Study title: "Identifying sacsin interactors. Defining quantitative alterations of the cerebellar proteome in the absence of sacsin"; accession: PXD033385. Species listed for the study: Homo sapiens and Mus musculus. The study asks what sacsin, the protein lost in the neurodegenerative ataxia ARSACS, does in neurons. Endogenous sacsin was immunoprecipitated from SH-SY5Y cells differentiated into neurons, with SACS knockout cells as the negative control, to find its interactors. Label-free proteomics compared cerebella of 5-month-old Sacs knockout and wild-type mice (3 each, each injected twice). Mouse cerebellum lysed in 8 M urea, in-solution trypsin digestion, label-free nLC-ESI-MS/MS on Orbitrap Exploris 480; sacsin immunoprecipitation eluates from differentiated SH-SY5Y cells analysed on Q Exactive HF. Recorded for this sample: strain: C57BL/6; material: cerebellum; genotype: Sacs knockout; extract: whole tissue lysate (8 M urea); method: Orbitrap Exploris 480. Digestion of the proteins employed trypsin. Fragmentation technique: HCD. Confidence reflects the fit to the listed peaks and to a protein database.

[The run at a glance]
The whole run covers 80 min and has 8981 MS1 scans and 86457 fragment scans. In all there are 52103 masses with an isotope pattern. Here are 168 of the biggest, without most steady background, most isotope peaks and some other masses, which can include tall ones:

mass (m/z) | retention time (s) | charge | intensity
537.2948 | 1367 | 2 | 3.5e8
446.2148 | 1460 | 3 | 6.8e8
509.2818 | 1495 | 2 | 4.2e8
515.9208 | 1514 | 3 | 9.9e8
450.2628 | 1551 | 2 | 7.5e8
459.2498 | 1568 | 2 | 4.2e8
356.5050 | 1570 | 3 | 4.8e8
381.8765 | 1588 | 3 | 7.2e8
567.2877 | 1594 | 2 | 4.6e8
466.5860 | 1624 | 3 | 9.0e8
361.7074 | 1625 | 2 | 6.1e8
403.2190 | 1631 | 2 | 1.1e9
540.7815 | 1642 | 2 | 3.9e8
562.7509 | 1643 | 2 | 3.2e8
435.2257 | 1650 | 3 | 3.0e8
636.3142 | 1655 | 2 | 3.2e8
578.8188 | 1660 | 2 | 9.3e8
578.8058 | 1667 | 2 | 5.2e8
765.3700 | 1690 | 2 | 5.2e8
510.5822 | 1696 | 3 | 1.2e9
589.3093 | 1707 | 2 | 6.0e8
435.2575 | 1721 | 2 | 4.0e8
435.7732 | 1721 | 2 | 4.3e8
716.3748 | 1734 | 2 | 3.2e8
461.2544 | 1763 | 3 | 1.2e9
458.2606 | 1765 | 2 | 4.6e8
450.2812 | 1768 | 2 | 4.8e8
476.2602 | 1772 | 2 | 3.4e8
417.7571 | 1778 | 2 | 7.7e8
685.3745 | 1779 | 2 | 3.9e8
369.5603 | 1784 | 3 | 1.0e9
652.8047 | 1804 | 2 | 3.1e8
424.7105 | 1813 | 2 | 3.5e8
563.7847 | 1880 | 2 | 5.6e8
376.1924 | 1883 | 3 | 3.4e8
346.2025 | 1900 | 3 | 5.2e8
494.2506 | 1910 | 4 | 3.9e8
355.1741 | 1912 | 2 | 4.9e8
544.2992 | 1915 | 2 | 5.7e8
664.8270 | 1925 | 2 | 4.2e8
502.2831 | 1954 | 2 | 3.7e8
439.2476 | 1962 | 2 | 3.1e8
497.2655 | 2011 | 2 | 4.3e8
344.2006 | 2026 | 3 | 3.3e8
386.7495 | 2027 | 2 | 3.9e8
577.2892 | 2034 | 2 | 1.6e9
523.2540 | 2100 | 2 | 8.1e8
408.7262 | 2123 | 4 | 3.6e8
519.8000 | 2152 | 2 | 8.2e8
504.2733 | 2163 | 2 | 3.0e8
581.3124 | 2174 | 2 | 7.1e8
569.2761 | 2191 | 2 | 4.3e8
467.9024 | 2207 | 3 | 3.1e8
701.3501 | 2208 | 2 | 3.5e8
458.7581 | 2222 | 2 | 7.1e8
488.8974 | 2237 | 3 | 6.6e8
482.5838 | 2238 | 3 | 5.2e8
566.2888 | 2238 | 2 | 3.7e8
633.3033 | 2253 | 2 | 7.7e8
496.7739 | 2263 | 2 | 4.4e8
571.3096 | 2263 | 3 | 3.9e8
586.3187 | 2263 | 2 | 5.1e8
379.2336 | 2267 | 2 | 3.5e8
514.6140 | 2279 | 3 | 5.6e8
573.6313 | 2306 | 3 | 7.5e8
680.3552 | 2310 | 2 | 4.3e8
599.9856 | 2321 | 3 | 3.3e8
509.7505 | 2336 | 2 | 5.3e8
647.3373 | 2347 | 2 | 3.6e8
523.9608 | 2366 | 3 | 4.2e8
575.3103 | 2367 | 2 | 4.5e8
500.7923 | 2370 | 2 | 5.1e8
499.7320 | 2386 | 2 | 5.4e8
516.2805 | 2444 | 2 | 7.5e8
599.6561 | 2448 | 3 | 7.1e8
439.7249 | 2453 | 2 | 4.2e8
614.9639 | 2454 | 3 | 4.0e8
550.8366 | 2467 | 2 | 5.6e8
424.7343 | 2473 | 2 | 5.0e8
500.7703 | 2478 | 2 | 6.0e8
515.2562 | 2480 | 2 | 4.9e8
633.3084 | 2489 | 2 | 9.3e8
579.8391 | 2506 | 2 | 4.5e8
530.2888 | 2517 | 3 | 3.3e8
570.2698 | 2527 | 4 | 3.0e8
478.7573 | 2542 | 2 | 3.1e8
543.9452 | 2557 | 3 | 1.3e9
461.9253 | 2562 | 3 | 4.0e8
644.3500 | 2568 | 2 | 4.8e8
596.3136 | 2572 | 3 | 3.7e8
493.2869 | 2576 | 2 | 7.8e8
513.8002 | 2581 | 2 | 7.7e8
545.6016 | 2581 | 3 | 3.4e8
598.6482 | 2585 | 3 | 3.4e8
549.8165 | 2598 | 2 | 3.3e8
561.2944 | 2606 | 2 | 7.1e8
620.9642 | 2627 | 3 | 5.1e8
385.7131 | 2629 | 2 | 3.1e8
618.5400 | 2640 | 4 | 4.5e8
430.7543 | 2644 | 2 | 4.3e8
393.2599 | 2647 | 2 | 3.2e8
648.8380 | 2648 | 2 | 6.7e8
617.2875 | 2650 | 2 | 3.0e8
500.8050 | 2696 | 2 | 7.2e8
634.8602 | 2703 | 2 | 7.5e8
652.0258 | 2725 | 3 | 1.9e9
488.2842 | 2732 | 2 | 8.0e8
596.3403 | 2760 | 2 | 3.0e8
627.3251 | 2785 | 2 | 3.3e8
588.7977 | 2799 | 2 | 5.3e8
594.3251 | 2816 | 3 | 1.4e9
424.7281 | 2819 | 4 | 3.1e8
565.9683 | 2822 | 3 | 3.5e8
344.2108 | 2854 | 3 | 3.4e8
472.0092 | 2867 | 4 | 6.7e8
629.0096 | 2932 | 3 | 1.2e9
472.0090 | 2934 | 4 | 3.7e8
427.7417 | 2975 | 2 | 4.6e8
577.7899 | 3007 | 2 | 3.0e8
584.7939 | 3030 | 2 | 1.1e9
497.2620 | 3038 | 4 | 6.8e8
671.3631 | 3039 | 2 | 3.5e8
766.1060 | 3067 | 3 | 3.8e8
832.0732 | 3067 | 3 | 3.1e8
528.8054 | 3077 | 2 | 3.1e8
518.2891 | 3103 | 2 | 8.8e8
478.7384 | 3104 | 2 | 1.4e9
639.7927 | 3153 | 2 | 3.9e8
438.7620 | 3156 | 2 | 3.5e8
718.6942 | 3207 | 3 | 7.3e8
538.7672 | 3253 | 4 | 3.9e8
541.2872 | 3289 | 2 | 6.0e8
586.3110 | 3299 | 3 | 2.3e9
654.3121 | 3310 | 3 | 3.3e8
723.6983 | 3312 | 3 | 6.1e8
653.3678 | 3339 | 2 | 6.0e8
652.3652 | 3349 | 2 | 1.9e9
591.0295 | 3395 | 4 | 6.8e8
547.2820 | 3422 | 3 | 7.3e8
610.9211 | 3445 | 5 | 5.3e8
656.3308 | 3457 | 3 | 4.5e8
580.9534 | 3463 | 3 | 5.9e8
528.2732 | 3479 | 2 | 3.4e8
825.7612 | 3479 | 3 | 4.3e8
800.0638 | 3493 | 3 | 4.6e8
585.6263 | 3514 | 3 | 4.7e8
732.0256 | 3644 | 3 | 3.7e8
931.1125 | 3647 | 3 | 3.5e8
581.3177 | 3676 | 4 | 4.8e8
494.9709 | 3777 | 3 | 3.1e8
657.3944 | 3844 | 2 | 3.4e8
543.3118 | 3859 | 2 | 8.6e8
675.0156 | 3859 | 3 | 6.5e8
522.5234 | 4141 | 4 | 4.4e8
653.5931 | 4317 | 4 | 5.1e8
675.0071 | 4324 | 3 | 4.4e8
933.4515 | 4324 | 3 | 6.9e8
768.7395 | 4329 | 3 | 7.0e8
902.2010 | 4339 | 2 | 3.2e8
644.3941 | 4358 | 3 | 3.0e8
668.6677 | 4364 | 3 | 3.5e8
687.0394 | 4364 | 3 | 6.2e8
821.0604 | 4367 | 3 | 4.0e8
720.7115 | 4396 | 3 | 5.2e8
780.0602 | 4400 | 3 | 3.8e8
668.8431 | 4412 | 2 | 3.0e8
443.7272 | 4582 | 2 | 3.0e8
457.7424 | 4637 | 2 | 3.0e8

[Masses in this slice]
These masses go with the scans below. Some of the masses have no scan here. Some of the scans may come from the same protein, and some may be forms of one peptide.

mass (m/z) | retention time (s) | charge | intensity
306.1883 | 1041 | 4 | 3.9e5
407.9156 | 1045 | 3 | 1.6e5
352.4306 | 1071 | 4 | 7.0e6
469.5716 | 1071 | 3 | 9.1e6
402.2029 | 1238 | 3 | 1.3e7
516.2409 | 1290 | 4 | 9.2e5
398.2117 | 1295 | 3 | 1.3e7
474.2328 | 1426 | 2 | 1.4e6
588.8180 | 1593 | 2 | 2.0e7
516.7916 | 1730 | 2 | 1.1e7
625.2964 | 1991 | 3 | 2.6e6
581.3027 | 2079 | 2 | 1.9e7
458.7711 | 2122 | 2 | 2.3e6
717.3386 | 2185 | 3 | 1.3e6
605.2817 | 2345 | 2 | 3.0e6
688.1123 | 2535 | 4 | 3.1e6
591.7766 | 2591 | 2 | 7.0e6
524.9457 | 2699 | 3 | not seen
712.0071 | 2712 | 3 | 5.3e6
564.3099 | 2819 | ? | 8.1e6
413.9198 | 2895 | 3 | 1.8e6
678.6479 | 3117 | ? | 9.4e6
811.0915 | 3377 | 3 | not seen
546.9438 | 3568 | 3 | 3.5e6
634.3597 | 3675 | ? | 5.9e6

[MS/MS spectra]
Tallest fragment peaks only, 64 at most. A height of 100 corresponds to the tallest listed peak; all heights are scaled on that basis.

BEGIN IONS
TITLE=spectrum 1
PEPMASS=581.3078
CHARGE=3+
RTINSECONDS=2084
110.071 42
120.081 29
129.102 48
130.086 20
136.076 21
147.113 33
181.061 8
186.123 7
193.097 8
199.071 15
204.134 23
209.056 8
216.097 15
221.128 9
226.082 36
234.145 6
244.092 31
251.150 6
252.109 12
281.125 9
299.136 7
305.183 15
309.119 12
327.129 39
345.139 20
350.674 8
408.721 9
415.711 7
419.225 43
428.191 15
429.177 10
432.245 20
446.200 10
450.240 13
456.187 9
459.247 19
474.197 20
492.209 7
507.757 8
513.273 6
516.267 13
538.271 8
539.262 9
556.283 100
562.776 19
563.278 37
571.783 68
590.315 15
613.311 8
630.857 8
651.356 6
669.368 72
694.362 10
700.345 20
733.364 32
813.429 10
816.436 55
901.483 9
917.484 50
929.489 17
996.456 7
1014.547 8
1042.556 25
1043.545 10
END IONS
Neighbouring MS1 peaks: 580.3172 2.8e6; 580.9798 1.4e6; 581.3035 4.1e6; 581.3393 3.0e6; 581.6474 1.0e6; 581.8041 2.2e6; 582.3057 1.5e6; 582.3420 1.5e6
Assignments:
y1	147.113
y2	234.145
y4	432.245
y5	563.278
y6	700.345
y6^2	350.674
y7	813.429
b4	513.273
b6	733.364
b7^2	415.711
b8	929.489
b9	1042.556
b10^2	590.315
y1-H2O	129.102
y1-NH3	130.086
a8	901.483
immonium H	110.071
immonium Y	136.076
Best hit: LRNEYGPVLHMPTSK
Est. probability: 99%

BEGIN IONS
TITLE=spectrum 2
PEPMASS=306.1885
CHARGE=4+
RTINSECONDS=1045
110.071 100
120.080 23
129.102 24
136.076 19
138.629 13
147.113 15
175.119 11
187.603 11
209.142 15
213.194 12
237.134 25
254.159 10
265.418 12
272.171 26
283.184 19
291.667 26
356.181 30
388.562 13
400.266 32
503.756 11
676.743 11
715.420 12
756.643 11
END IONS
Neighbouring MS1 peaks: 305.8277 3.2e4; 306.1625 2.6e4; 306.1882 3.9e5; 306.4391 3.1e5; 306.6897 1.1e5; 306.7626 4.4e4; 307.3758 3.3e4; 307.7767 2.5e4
Assignments:
y1	147.113
y3	400.266
b2	237.134
b3^2	187.603
y1-H2O	129.102
b3-H2O	356.181
a2	209.142
immonium H	110.071
Best hit: HVHVHVLPRK
Est. probability: 90%

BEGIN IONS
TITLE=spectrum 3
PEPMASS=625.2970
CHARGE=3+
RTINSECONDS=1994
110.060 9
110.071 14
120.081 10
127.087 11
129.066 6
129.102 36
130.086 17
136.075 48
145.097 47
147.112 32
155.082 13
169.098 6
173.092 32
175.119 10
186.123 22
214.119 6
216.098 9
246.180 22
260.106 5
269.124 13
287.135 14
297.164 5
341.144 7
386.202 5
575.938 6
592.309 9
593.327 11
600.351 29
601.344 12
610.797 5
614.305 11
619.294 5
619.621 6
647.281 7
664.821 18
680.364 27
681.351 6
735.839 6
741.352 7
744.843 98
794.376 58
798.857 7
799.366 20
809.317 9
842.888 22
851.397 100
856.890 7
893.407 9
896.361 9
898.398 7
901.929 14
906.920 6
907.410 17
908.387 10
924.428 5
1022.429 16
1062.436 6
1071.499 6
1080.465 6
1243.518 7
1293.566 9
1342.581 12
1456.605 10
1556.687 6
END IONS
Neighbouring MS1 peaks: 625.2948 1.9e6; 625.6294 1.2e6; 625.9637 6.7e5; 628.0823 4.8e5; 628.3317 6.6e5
Assignments:
y1	147.112
y2	246.180
y5	593.327
y5^2	297.164
y6	680.364
y8	924.428
y9	1071.499
y10^2	614.305
y11^2	664.821
y12^2	744.843
y13^2	794.376
y14^2	851.397
y15^2	901.929
b2	173.092
b3	287.135
b4	386.202
b6	647.281
y1-H2O	129.102
y1-NH3	130.086
y8-NH3	907.410
y12-H2O^2	735.839
y14-NH3^2	842.888
y15-NH3^2	893.407
b2-H2O	155.082
b3-H2O	269.124
a2	145.097
parent-H2O^3	619.294
parent-NH3^3	619.621
NV-CO internal	186.123
NV internal	214.119
TN internal	216.098
VC[+57.0215] internal	260.106
immonium F	120.081
immonium Y	136.075
Best hit: ATNVC[+57.0215]TRFEDSPSYVK
Est. probability: 99%

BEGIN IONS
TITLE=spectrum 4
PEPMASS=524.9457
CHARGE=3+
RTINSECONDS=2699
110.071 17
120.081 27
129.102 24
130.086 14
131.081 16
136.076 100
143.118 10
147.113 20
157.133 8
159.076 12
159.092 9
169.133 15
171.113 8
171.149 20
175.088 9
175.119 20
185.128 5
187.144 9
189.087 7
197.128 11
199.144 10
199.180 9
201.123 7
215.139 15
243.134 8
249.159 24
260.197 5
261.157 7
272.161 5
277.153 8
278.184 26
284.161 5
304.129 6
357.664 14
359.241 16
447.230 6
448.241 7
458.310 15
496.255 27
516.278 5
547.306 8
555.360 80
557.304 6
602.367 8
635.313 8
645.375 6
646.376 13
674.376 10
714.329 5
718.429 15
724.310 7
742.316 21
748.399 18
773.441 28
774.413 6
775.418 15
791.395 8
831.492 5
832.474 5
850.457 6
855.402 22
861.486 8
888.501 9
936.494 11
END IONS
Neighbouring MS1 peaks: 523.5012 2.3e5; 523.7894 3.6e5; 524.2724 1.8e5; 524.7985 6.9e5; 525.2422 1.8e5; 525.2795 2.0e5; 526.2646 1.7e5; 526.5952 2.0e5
Assignments:
y1	175.119
y3	359.241
y4	458.310
y5	555.360
y5^2	278.184
y6	718.429
b7	742.316
b8	855.402
b7-H2O	724.310
immonium H	110.071
immonium Y	136.076
Best hit: GAEHM[+15.9949]SLLYPVAIR
Est. probability: 90%

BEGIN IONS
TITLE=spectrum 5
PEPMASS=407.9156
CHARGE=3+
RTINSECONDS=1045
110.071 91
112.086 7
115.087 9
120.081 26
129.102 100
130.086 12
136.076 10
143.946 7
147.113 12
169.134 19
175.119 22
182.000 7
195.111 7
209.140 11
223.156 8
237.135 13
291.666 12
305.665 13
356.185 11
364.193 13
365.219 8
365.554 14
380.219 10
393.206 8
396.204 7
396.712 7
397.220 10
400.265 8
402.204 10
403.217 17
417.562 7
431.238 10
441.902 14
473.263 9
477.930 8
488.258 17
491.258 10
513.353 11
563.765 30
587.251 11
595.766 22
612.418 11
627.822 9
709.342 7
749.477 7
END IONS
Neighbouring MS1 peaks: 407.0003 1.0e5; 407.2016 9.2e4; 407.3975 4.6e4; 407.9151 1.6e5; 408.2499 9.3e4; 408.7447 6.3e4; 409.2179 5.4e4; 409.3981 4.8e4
Same neutral mass as scan 2, in a different charge state and at about the same time. Recurring here: scan 2's b2, y1 and y3.
Assignments:
y1	147.113
y3	400.265
y4	513.353
y5	612.418
y6	749.477
b2	237.135
b4	473.263
b5^2	305.665
y1-H2O	129.102
y1-NH3	130.086
b3-H2O	356.185
a2	209.140
immonium H	110.071
immonium R-NH3	112.086
Best hit: HVHVHVLPRK
Est. probability: 99%

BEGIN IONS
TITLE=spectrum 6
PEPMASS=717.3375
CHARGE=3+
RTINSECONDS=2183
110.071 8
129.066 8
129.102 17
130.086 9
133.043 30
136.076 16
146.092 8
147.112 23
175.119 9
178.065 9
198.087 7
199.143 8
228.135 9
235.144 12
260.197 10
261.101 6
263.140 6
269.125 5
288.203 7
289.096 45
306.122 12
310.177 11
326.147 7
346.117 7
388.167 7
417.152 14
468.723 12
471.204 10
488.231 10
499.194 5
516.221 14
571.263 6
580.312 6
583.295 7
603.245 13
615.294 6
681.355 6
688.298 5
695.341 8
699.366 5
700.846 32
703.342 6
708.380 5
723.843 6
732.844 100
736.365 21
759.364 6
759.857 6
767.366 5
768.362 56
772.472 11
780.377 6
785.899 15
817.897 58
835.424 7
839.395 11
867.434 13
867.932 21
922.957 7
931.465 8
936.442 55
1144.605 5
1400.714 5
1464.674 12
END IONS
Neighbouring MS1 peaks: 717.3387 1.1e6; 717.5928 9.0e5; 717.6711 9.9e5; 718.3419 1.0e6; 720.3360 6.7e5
Assignments:
y1	147.112
y2	260.197
y7	772.472
y10^2	583.295
y13	1464.674
y13^2	732.844
y14^2	768.362
y15^2	817.897
y16^2	867.434
y17^2	931.465
b2	129.066
b3	289.096
b4	417.152
b5	516.221
b6	615.294
y1-H2O	129.102
y1-NH3	130.086
y13-CH4SO^2	700.846
y13-H2O^2	723.843
y14-CH4SO^2	736.365
y14-H2O^2	759.364
y14-NH3^2	759.857
y15-CH4SO^2	785.899
y17-NH3^2	922.957
b5-NH3	499.194
a3	261.101
a5	488.231
VV internal	199.143
QV internal	228.135
GC[+57.0215]Q internal	346.117
C[+57.0215]QV internal	388.167
immonium C(cam)	133.043
y16^2 iso1	867.932
Best hit: AGC[+57.0215]QVVAPSDMM[+15.9949]DGRVEAIK
Est. probability: 60%
Other contenders: AGC[+57.0215]QVVAPSDM[+15.9949]MDGRVEAIK (confidence 40%)
Same sequence; the site is what is uncertain.

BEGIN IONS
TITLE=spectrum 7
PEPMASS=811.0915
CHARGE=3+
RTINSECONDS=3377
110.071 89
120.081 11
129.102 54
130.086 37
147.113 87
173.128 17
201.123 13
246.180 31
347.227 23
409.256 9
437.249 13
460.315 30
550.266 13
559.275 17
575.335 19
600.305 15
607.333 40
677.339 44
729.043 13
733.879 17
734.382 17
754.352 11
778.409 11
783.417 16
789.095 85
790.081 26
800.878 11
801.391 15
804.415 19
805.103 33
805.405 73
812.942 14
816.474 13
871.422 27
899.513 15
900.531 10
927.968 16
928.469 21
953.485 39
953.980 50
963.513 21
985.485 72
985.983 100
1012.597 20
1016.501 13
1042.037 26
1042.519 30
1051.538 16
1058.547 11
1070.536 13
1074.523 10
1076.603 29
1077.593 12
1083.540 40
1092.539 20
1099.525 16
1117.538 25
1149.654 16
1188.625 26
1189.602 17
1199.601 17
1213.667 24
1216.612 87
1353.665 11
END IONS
Assignments:
y1	147.113
y2	246.180
y3	347.227
y4	460.315
y5	575.335
y7	816.474
y8	963.513
y9	1076.603
y10	1213.667
y10^2	607.333
y14^2	812.942
b6	805.405
b8	1016.501
b9	1117.538
b9^2	559.275
b10	1216.612
b11	1353.665
b11^2	677.339
b12^2	733.879
b14^2	871.422
b15^2	927.968
b16^2	985.485
b17^2	1042.037
b18^2	1092.539
y1-H2O	129.102
y1-NH3	130.086
y8-CH4SO	899.513
y9-CH4SO	1012.597
y10-CH4SO	1149.654
y18-H2O^2	1077.593
b9-H2O	1099.525
b9-H2O^2	550.266
b10-NH3	1199.601
b10-NH3^2	600.305
b18-H2O^2	1083.540
parent-CH4SO^3	789.095
parent-H2O^3	804.415
TV-CO internal	173.128
TV internal	201.123
immonium H	110.071
b12^2 iso1	734.382
b15^2 iso1	928.469
b16^2 iso1	985.983
Best hit: AWYREVPNTVHLM[+15.9949]QLDITVK isolated at M+2
Est. probability: 99%

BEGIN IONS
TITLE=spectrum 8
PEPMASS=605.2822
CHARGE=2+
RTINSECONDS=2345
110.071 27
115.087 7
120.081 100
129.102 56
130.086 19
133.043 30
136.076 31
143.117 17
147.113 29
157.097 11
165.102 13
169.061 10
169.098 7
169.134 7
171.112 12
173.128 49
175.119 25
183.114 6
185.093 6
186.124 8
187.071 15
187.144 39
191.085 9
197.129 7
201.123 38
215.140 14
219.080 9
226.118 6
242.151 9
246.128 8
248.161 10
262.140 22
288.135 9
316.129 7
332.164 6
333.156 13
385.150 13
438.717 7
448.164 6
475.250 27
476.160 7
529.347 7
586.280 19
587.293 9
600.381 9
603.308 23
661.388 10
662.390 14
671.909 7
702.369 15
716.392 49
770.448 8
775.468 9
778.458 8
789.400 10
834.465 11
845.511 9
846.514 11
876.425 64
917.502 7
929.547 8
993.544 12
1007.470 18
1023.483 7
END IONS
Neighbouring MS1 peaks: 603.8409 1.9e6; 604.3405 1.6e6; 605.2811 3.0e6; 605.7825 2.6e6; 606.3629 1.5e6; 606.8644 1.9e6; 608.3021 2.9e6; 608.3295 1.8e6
Assignments:
y1	147.113
y2	262.140
y4	475.250
y5	603.308
y6	716.392
y7	876.425
y7^2	438.717
y8	1023.483
b2	187.071
y1-H2O	129.102
y1-NH3	130.086
y5-NH3	586.280
b2-H2O	169.061
b3-H2O	316.129
b4-H2O	476.160
immonium F	120.081
immonium C(cam)	133.043
Best hit: EGFC[+57.0215]LQNVDK
Est. probability: 99%

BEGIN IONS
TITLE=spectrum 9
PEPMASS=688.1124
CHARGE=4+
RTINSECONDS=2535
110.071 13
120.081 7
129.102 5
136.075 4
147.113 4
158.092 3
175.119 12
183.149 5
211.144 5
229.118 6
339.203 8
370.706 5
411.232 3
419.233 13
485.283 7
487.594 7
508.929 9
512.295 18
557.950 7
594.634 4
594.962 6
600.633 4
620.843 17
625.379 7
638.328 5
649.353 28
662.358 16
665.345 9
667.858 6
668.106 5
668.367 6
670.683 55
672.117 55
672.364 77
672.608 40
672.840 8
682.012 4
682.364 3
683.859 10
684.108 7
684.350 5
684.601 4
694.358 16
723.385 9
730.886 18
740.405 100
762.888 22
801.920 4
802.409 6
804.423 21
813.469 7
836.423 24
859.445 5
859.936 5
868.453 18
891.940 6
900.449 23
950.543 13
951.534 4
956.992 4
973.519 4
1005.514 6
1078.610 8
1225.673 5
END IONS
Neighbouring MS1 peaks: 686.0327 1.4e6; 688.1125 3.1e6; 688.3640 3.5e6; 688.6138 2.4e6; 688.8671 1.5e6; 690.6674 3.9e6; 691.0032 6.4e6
Assignments:
y1	175.119
y9^2	485.283
y12^2	620.843
y13^2	694.358
y14^2	762.888
y14^3	508.929
y15^2	836.423
y15^3	557.950
y16^2	900.449
y16^3	600.633
y17^2	956.992
y17^3	638.328
y18^2	1005.514
y18^3	670.683
b5	512.295
b6	625.379
b7	740.405
b7^2	370.706
b8^2	419.233
b9	950.543
b10	1078.610
b11	1225.673
b22^3	802.409
y1-NH3	158.092
y13-CH4SO^2	662.358
y14-CH4SO^2	730.886
y15-CH4SO^2	804.423
y16-CH4SO^2	868.453
y16-NH3^2	891.940
y18-CH4SO^2	973.519
b7-NH3	723.385
parent-CH4SO^4	672.117
parent-NH3^4	683.859
PL-CO internal	183.149
PL internal	211.144
ID internal	229.118
PLQ internal	339.203
immonium H	110.071
immonium F	120.081
parent-CH4SO^4 iso1	672.364
parent-NH3^4 iso1	684.108
Best hit: RNAAVIDPLQFHM[+15.9949]GVDRPGVTNVAR
Est. probability: 99%

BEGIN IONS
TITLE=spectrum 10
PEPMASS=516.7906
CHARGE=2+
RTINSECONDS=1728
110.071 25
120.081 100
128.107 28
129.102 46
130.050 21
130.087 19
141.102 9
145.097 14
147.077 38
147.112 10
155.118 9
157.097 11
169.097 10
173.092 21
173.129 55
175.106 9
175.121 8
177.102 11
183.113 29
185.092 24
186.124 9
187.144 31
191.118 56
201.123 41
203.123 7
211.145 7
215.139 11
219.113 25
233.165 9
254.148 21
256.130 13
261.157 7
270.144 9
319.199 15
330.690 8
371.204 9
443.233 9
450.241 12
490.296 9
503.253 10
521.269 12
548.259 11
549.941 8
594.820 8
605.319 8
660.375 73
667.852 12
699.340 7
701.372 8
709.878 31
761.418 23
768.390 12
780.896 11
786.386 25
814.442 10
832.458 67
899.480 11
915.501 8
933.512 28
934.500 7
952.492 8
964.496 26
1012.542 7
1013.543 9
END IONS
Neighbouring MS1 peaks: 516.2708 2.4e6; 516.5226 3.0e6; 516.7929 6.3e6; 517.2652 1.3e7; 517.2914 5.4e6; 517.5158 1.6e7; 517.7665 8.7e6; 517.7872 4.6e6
Assignments:
y1	147.112
y3	319.199
y4	450.241
y6	660.375
y6^2	330.690
y7	761.418
y8	832.458
y9	933.512
b2	201.123
y1-H2O	129.102
y1-NH3	130.087
y8-H2O	814.442
y9-H2O	915.501
b2-H2O	183.113
b3-H2O	254.148
a2	173.129
ATP internal	270.144
TPLM internal	443.233
Best hit: VTATPLMTAK
Est. probability: 99%

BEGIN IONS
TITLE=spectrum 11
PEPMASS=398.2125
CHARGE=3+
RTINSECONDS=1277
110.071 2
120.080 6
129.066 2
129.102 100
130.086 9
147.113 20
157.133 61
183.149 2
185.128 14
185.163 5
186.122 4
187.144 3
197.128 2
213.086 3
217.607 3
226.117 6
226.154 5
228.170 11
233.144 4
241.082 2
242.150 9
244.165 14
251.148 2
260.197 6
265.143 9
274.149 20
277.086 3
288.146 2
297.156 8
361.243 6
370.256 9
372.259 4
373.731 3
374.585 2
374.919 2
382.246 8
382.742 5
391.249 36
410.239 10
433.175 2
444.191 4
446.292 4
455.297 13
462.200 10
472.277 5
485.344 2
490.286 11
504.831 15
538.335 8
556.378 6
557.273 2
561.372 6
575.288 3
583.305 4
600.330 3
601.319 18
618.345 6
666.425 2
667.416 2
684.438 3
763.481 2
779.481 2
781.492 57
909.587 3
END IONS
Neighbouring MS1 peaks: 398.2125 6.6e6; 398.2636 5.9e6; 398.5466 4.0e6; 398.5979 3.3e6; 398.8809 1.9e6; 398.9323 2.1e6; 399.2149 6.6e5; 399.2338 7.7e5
Assignments:
y1	147.113
y2	260.197
y3	361.243
y4	490.286
y5	618.345
b2	186.122
b4	462.200
b5	575.288
b5^2	288.146
y1-H2O	129.102
y1-NH3	130.086
y4-H2O	472.277
y5-H2O	600.330
y5-NH3	601.319
b4-H2O	444.191
b5-H2O	557.273
Best hit: GKM[+15.9949]ELQETIK
Est. probability: 99%
Further peaks fit a co-eluting peptide: ALVKPQAIKPK (3+), giving b2 185.128, y2 244.165, y3 372.259, y4 485.344, y5 556.378, y6 684.438, y7 781.492, y8 909.587

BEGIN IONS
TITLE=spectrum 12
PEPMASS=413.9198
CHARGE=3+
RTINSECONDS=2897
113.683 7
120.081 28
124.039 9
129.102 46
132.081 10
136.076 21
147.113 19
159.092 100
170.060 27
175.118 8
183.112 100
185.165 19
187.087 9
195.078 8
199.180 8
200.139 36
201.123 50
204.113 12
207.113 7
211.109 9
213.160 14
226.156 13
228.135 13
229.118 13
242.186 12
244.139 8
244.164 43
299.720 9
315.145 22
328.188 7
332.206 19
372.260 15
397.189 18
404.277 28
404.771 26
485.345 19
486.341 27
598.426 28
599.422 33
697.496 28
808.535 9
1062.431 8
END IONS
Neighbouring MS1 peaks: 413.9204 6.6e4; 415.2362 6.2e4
Assignments:
y1	147.113
y2	244.164
y3	372.260
y4	485.345
y5	598.426
y5^2	299.720
y6	697.496
b2	229.118
y1-H2O	129.102
y2-H2O	226.156
y7-NH3	808.535
y7-NH3^2	404.771
b2-H2O	211.109
b3-H2O	397.189
a2	201.123
VI-CO internal	185.165
QV-CO internal	200.139
VI internal	213.160
QV internal	228.135
LK internal	242.186
WQ internal	315.145
immonium W	159.092
Best hit: EVWQVILKPK
Est. probability: 99%

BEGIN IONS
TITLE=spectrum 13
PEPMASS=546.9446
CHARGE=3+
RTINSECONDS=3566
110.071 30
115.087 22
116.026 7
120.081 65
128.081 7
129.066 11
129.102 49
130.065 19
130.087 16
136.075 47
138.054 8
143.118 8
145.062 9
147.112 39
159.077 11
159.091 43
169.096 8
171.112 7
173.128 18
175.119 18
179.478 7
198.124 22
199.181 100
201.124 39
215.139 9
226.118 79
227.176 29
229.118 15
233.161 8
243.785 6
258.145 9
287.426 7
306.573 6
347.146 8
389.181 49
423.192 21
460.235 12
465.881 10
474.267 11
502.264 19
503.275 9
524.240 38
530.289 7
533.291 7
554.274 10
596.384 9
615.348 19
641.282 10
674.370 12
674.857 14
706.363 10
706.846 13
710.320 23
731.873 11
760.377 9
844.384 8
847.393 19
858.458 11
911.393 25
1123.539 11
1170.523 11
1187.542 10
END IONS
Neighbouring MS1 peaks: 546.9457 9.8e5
Assignments:
y1	147.112
y3	423.192
y4	524.240
y5	710.320
y7	911.393
y9	1187.542
b2	227.176
b5	615.348
y1-H2O	129.102
y1-NH3	130.087
y2-H2O	258.145
y5-NH3^2	347.146
y7-CH4SO	847.393
y9-CH4SO	1123.539
y9-NH3	1170.523
a2	199.181
PQY internal	389.181
LPQY internal	502.264
immonium Y	136.075
immonium W	159.091
Best hit: ILPQYLSNWTM[+15.9949]EK
Est. probability: 99%

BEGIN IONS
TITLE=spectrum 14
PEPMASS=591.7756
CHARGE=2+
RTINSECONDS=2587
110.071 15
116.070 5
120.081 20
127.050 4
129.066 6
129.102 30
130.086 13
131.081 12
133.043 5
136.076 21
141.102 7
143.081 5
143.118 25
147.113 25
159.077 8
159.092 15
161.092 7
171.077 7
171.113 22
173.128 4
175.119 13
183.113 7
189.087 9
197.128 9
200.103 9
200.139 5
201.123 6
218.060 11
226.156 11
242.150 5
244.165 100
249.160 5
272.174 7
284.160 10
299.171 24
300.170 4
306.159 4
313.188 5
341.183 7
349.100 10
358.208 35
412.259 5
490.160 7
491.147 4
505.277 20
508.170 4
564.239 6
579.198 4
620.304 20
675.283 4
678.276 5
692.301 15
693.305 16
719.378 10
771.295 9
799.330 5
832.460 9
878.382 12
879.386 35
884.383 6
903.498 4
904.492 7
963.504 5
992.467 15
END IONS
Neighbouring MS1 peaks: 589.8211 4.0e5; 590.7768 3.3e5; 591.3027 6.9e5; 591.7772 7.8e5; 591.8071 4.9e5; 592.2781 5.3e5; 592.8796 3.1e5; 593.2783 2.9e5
Assignments:
y1	147.113
y2	244.165
y3	358.208
y4	505.277
y5	620.304
y6	771.295
y7	884.383
b2	171.113
b3	299.171
b4	412.259
b6	678.276
y1-H2O	129.102
y1-NH3	130.086
y2-H2O	226.156
y3-NH3	341.183
a2	143.118
AQ internal	200.103
QL internal	242.150
AQL internal	313.188
QLC[+47.9847]D internal	508.170
immonium F	120.081
Best hit: VAQLC[+47.9847]DFNPK
Est. probability: 90%

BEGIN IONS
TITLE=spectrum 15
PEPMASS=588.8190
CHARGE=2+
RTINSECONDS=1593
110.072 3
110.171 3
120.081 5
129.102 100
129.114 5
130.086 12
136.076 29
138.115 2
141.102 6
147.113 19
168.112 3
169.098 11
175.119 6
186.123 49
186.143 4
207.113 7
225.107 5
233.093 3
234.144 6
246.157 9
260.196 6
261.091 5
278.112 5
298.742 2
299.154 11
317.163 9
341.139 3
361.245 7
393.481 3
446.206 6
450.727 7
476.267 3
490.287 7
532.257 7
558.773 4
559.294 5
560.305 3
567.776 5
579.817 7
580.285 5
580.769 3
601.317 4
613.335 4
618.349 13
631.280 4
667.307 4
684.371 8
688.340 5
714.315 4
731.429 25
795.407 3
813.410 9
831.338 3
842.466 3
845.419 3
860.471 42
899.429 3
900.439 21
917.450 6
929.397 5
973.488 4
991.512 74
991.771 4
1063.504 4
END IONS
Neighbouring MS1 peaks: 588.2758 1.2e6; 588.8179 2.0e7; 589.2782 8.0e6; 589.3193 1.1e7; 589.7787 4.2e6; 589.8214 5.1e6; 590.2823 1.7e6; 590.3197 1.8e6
Compared with scan 11, this peptide measures about 15.99 Da lighter. Recurring here: scan 11's b2, y1, y2, y3, y4 and y5. Shifted by that mass: scan 11's b4 to 446.206, b5 to 559.294.
Assignments:
y1	147.113
y2	260.196
y3	361.245
y4	490.287
y5	618.349
y6	731.429
y7	860.471
y8	991.512
y9^2	560.305
b2	186.123
b3	317.163
b4	446.206
b5	559.294
y1-H2O	129.102
y1-NH3	130.086
y5-NH3	601.317
y7-H2O	842.466
b2-H2O	168.112
b2-NH3	169.098
b3-H2O	299.154
b8-H2O	899.429
parent-H2O^2	579.817
ME internal	261.091
Best hit: GKMELQETIK
Est. probability: 99%

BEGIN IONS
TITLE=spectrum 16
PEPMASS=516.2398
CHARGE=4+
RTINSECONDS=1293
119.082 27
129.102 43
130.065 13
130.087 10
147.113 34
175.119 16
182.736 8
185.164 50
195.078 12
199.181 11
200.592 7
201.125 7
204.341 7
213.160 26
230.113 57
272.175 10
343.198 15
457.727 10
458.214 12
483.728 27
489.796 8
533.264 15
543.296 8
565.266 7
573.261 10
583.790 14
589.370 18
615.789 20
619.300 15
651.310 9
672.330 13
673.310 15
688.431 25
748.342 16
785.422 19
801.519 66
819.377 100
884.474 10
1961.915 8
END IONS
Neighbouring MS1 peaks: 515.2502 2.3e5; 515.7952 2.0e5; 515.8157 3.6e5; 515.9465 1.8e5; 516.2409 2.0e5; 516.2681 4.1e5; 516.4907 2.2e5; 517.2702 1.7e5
Assignments:
y1	175.119
y3^3	130.087
y5	672.330
y7^2	458.214
y9^2	565.266
y10^2	615.789
y11^2	673.310
b4	543.296
y9-CH4SO^2	533.264
y10-CH4SO^2	583.790
Best hit: KVEWSSDTVDNEHM[+15.9949]GRR
Est. probability: 90%

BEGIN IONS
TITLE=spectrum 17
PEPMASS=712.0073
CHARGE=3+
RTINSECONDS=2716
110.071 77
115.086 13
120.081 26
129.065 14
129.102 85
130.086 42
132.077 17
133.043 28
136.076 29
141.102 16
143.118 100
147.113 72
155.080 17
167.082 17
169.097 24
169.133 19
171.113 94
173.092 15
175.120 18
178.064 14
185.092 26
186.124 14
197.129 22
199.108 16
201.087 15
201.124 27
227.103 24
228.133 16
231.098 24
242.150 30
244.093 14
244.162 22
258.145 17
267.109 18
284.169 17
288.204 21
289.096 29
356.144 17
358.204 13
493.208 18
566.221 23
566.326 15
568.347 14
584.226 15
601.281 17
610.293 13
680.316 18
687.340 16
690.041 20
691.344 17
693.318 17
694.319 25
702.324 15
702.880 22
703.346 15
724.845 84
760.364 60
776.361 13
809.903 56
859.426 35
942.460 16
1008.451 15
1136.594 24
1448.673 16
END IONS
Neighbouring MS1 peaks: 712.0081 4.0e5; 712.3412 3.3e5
Assignments:
y1	147.113
y13	1448.673
y13^2	724.845
y14^2	760.364
y15^2	809.903
y16^2	859.426
b2	129.065
b3	289.096
y1-H2O	129.102
y1-NH3	130.086
immonium C(cam)	133.043
Best hit: AGC[+57.0215]QVVAPSDMMDGRVEAIK
Est. probability: 90%

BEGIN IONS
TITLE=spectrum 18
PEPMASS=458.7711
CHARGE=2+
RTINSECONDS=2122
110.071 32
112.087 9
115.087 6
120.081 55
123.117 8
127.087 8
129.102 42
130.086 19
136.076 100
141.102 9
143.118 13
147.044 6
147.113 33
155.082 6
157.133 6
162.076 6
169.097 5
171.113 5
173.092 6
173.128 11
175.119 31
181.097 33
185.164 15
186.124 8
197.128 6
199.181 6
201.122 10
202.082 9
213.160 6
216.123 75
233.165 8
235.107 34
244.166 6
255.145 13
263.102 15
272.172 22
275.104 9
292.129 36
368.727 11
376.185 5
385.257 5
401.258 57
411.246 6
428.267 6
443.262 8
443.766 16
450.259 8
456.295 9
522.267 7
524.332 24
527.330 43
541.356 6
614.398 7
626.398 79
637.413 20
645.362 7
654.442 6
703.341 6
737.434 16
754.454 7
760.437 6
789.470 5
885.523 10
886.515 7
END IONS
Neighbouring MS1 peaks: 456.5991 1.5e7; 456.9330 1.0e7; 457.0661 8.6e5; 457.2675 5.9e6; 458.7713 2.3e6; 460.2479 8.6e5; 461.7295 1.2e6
Assignments:
y1	175.119
y2	272.172
y3	428.267
y4	541.356
y5	654.442
y6^2	401.258
b2	263.102
b3	376.185
b5	645.362
y2-NH3	255.145
y3-NH3	411.246
y4-NH3	524.332
y5-NH3	637.413
a2	235.107
parent-NH3^2	450.259
immonium R-NH3	112.087
immonium F	120.081
Best hit: DFLLRPR
Est. probability: 99%

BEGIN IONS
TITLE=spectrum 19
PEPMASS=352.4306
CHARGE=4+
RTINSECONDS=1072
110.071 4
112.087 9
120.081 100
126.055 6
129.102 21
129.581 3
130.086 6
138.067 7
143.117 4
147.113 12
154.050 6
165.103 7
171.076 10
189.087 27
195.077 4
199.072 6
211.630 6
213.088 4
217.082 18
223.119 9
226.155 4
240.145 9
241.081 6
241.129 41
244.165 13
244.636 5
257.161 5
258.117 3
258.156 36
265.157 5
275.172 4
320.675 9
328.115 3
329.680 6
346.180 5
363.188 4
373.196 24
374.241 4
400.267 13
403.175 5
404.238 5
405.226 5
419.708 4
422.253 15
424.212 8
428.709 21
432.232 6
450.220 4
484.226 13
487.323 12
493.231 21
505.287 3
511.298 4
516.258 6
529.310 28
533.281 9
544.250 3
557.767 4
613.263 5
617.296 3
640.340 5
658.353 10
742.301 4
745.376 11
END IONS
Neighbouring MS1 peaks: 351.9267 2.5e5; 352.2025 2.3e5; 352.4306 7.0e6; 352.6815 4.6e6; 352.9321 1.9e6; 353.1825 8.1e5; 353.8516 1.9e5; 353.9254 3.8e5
Assignments:
y1	147.113
y2	244.165
y3	400.267
y4	529.310
y4^2	265.157
y5	658.353
y5^2	329.680
y6	745.376
y6^2	373.196
b2	258.156
b2^2	129.581
b3	405.226
b4	533.281
y1-H2O	129.102
y1-NH3	130.086
y2-H2O	226.155
y4-H2O	511.298
y5-H2O	640.340
y5-H2O^2	320.675
y7-H2O^2	428.709
y8-NH3^2	493.231
b2-H2O	240.145
b2-NH3	241.129
b4-NH3	516.258
a4	505.287
ES-CO internal	189.087
ES-H2O internal	199.072
ES internal	217.082
immonium R-NH3	112.087
immonium F	120.081
Best hit: TRFQESEERPK
Est. probability: 99%

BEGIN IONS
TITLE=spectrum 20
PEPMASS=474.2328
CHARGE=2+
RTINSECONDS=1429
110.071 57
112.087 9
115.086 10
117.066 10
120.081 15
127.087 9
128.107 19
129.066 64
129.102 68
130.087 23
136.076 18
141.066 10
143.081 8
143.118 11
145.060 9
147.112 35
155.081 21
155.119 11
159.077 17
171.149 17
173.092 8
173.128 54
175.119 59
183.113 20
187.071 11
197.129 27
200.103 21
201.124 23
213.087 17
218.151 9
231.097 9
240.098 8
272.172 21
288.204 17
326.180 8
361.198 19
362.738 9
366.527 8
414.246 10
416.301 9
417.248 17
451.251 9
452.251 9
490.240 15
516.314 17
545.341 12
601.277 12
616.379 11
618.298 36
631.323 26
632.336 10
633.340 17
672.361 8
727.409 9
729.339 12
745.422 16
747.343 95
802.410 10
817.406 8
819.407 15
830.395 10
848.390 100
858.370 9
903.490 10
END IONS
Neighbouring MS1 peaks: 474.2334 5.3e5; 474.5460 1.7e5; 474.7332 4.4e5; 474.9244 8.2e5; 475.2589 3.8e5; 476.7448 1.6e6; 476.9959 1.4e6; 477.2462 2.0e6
Assignments:
y1	175.119
y2	361.198
y3	490.240
y4	618.298
y5	747.343
y6	848.390
b2	201.124
y4-NH3	601.277
y5-H2O	729.339
b2-H2O	183.113
a2	173.128
immonium R-NH3	112.087
Best hit: VTEQEWR
Est. probability: 99%

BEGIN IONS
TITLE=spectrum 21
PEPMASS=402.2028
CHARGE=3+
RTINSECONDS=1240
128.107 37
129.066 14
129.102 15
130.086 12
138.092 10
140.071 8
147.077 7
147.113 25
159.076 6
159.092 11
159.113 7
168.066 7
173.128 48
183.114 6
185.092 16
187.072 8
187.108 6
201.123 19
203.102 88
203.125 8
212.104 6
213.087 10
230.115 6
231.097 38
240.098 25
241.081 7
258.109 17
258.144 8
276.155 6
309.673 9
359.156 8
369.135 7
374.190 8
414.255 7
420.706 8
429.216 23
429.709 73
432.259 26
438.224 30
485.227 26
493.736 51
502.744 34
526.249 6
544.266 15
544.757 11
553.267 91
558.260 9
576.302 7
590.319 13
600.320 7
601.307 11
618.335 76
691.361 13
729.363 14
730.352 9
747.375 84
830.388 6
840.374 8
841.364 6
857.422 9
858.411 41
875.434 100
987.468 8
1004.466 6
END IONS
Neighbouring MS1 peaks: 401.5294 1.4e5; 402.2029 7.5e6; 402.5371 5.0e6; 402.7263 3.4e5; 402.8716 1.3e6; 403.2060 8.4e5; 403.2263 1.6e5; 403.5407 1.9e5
Compared with scan 20, the neutral mass is about 257.14 Da heavier. Recurring here: scan 20's b2. Moved by the same mass: that scan's y1 to 432.259 (y3 here), y2 to 618.335 (y4 here), y3 to 747.375 (y5 here), y4 to 875.434 (y6 here), y5 to 1004.466 (y7 here).
Assignments:
y1	147.113
y2	276.155
y3	432.259
y4	618.335
y4^2	309.673
y5	747.375
y5^2	374.190
y6	875.434
y6^2	438.224
y7	1004.466
y7^2	502.744
y8^2	553.267
b2	201.123
y1-H2O	129.102
y1-NH3	130.086
y2-H2O	258.144
y4-H2O	600.320
y4-NH3	601.307
y5-H2O	729.363
y5-NH3	730.352
y6-H2O	857.422
y6-NH3	858.411
y6-H2O^2	429.216
y6-NH3^2	429.709
y7-H2O^2	493.736
y8-H2O^2	544.266
y8-NH3^2	544.757
b2-H2O	183.114
a2	173.128
TE-CO internal	203.102
TE-H2O internal	213.087
EQ-CO internal	230.115
TE internal	231.097
EQ-H2O internal	240.098
EQ internal	258.109
TEQ internal	359.156
immonium W	159.092
Best hit: VTEQEWREK
Est. probability: 99%

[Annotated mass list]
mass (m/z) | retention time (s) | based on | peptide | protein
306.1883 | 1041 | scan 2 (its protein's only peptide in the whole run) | HVHVHVLPRK | Fhit (rests on one peptide)
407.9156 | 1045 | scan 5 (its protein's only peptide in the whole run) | HVHVHVLPRK | Fhit (rests on one peptide)
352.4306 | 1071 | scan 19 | TRFQESEERPK | Hspa4
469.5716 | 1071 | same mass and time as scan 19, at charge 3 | TRFQESEERPK | Hspa4
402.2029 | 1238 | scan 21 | VTEQEWREK | Cltb
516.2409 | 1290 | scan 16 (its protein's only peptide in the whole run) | KVEWSSDTVDNEHM[+15.9949]GRR | Ppp1r11 (rests on one peptide)
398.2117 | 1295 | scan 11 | GKM[+15.9949]ELQETIK | Ndufa6
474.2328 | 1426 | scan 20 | VTEQEWR | Cltb
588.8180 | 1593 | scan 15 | GKMELQETIK | Ndufa6
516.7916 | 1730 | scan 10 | VTATPLMTAK | Tsr2
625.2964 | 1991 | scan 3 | ATNVC[+57.0215]TRFEDSPSYVK | Smarca5
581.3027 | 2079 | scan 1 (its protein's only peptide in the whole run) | LRNEYGPVLHMPTSK | Plrg1 (rests on one peptide)
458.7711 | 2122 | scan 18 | DFLLRPR | Nedd4l
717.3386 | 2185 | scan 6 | AGC[+57.0215]QVVAPSDMM[+15.9949]DGRVEAIK (site uncertain) | Alad
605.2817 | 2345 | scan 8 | EGFC[+57.0215]LQNVDK | Rps6ka5
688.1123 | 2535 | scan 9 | RNAAVIDPLQFHM[+15.9949]GVDRPGVTNVAR | Rps6ka5
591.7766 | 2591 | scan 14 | VAQLC[+47.9847]DFNPK | Cltb
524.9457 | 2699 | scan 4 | GAEHM[+15.9949]SLLYPVAIR | SHF
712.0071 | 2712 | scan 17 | AGC[+57.0215]QVVAPSDMMDGRVEAIK | Alad
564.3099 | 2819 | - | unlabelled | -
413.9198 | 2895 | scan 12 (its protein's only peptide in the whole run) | EVWQVILKPK | Irs1 (rests on one peptide)
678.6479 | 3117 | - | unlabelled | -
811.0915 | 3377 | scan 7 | AWYREVPNTVHLM[+15.9949]QLDITVK isolated at M+2 | Ndufa6
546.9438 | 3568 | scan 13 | ILPQYLSNWTM[+15.9949]EK | Aifm1
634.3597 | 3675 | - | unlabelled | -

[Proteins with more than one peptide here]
- Scans 7, 11 and 15: 2 peptides of NADH dehydrogenase [ubiquinone] 1 alpha subcomplex subunit 6 (Ndufa6, Q9CQZ5). These scans cover residues 41-60 and 89-98 of its 131 residues.
- Scans 8 and 9: 2 peptides of Ribosomal protein S6 kinase alpha-5 (Rps6ka5, Q8C050). These scans cover residues 385-409 and 792-801 of its 863 residues.
- Scans 14, 20 and 21: 3 peptides of Clathrin light chain B (Cltb, Q6IRU5). These scans cover residues 123-131 and 195-204 of its 229 residues.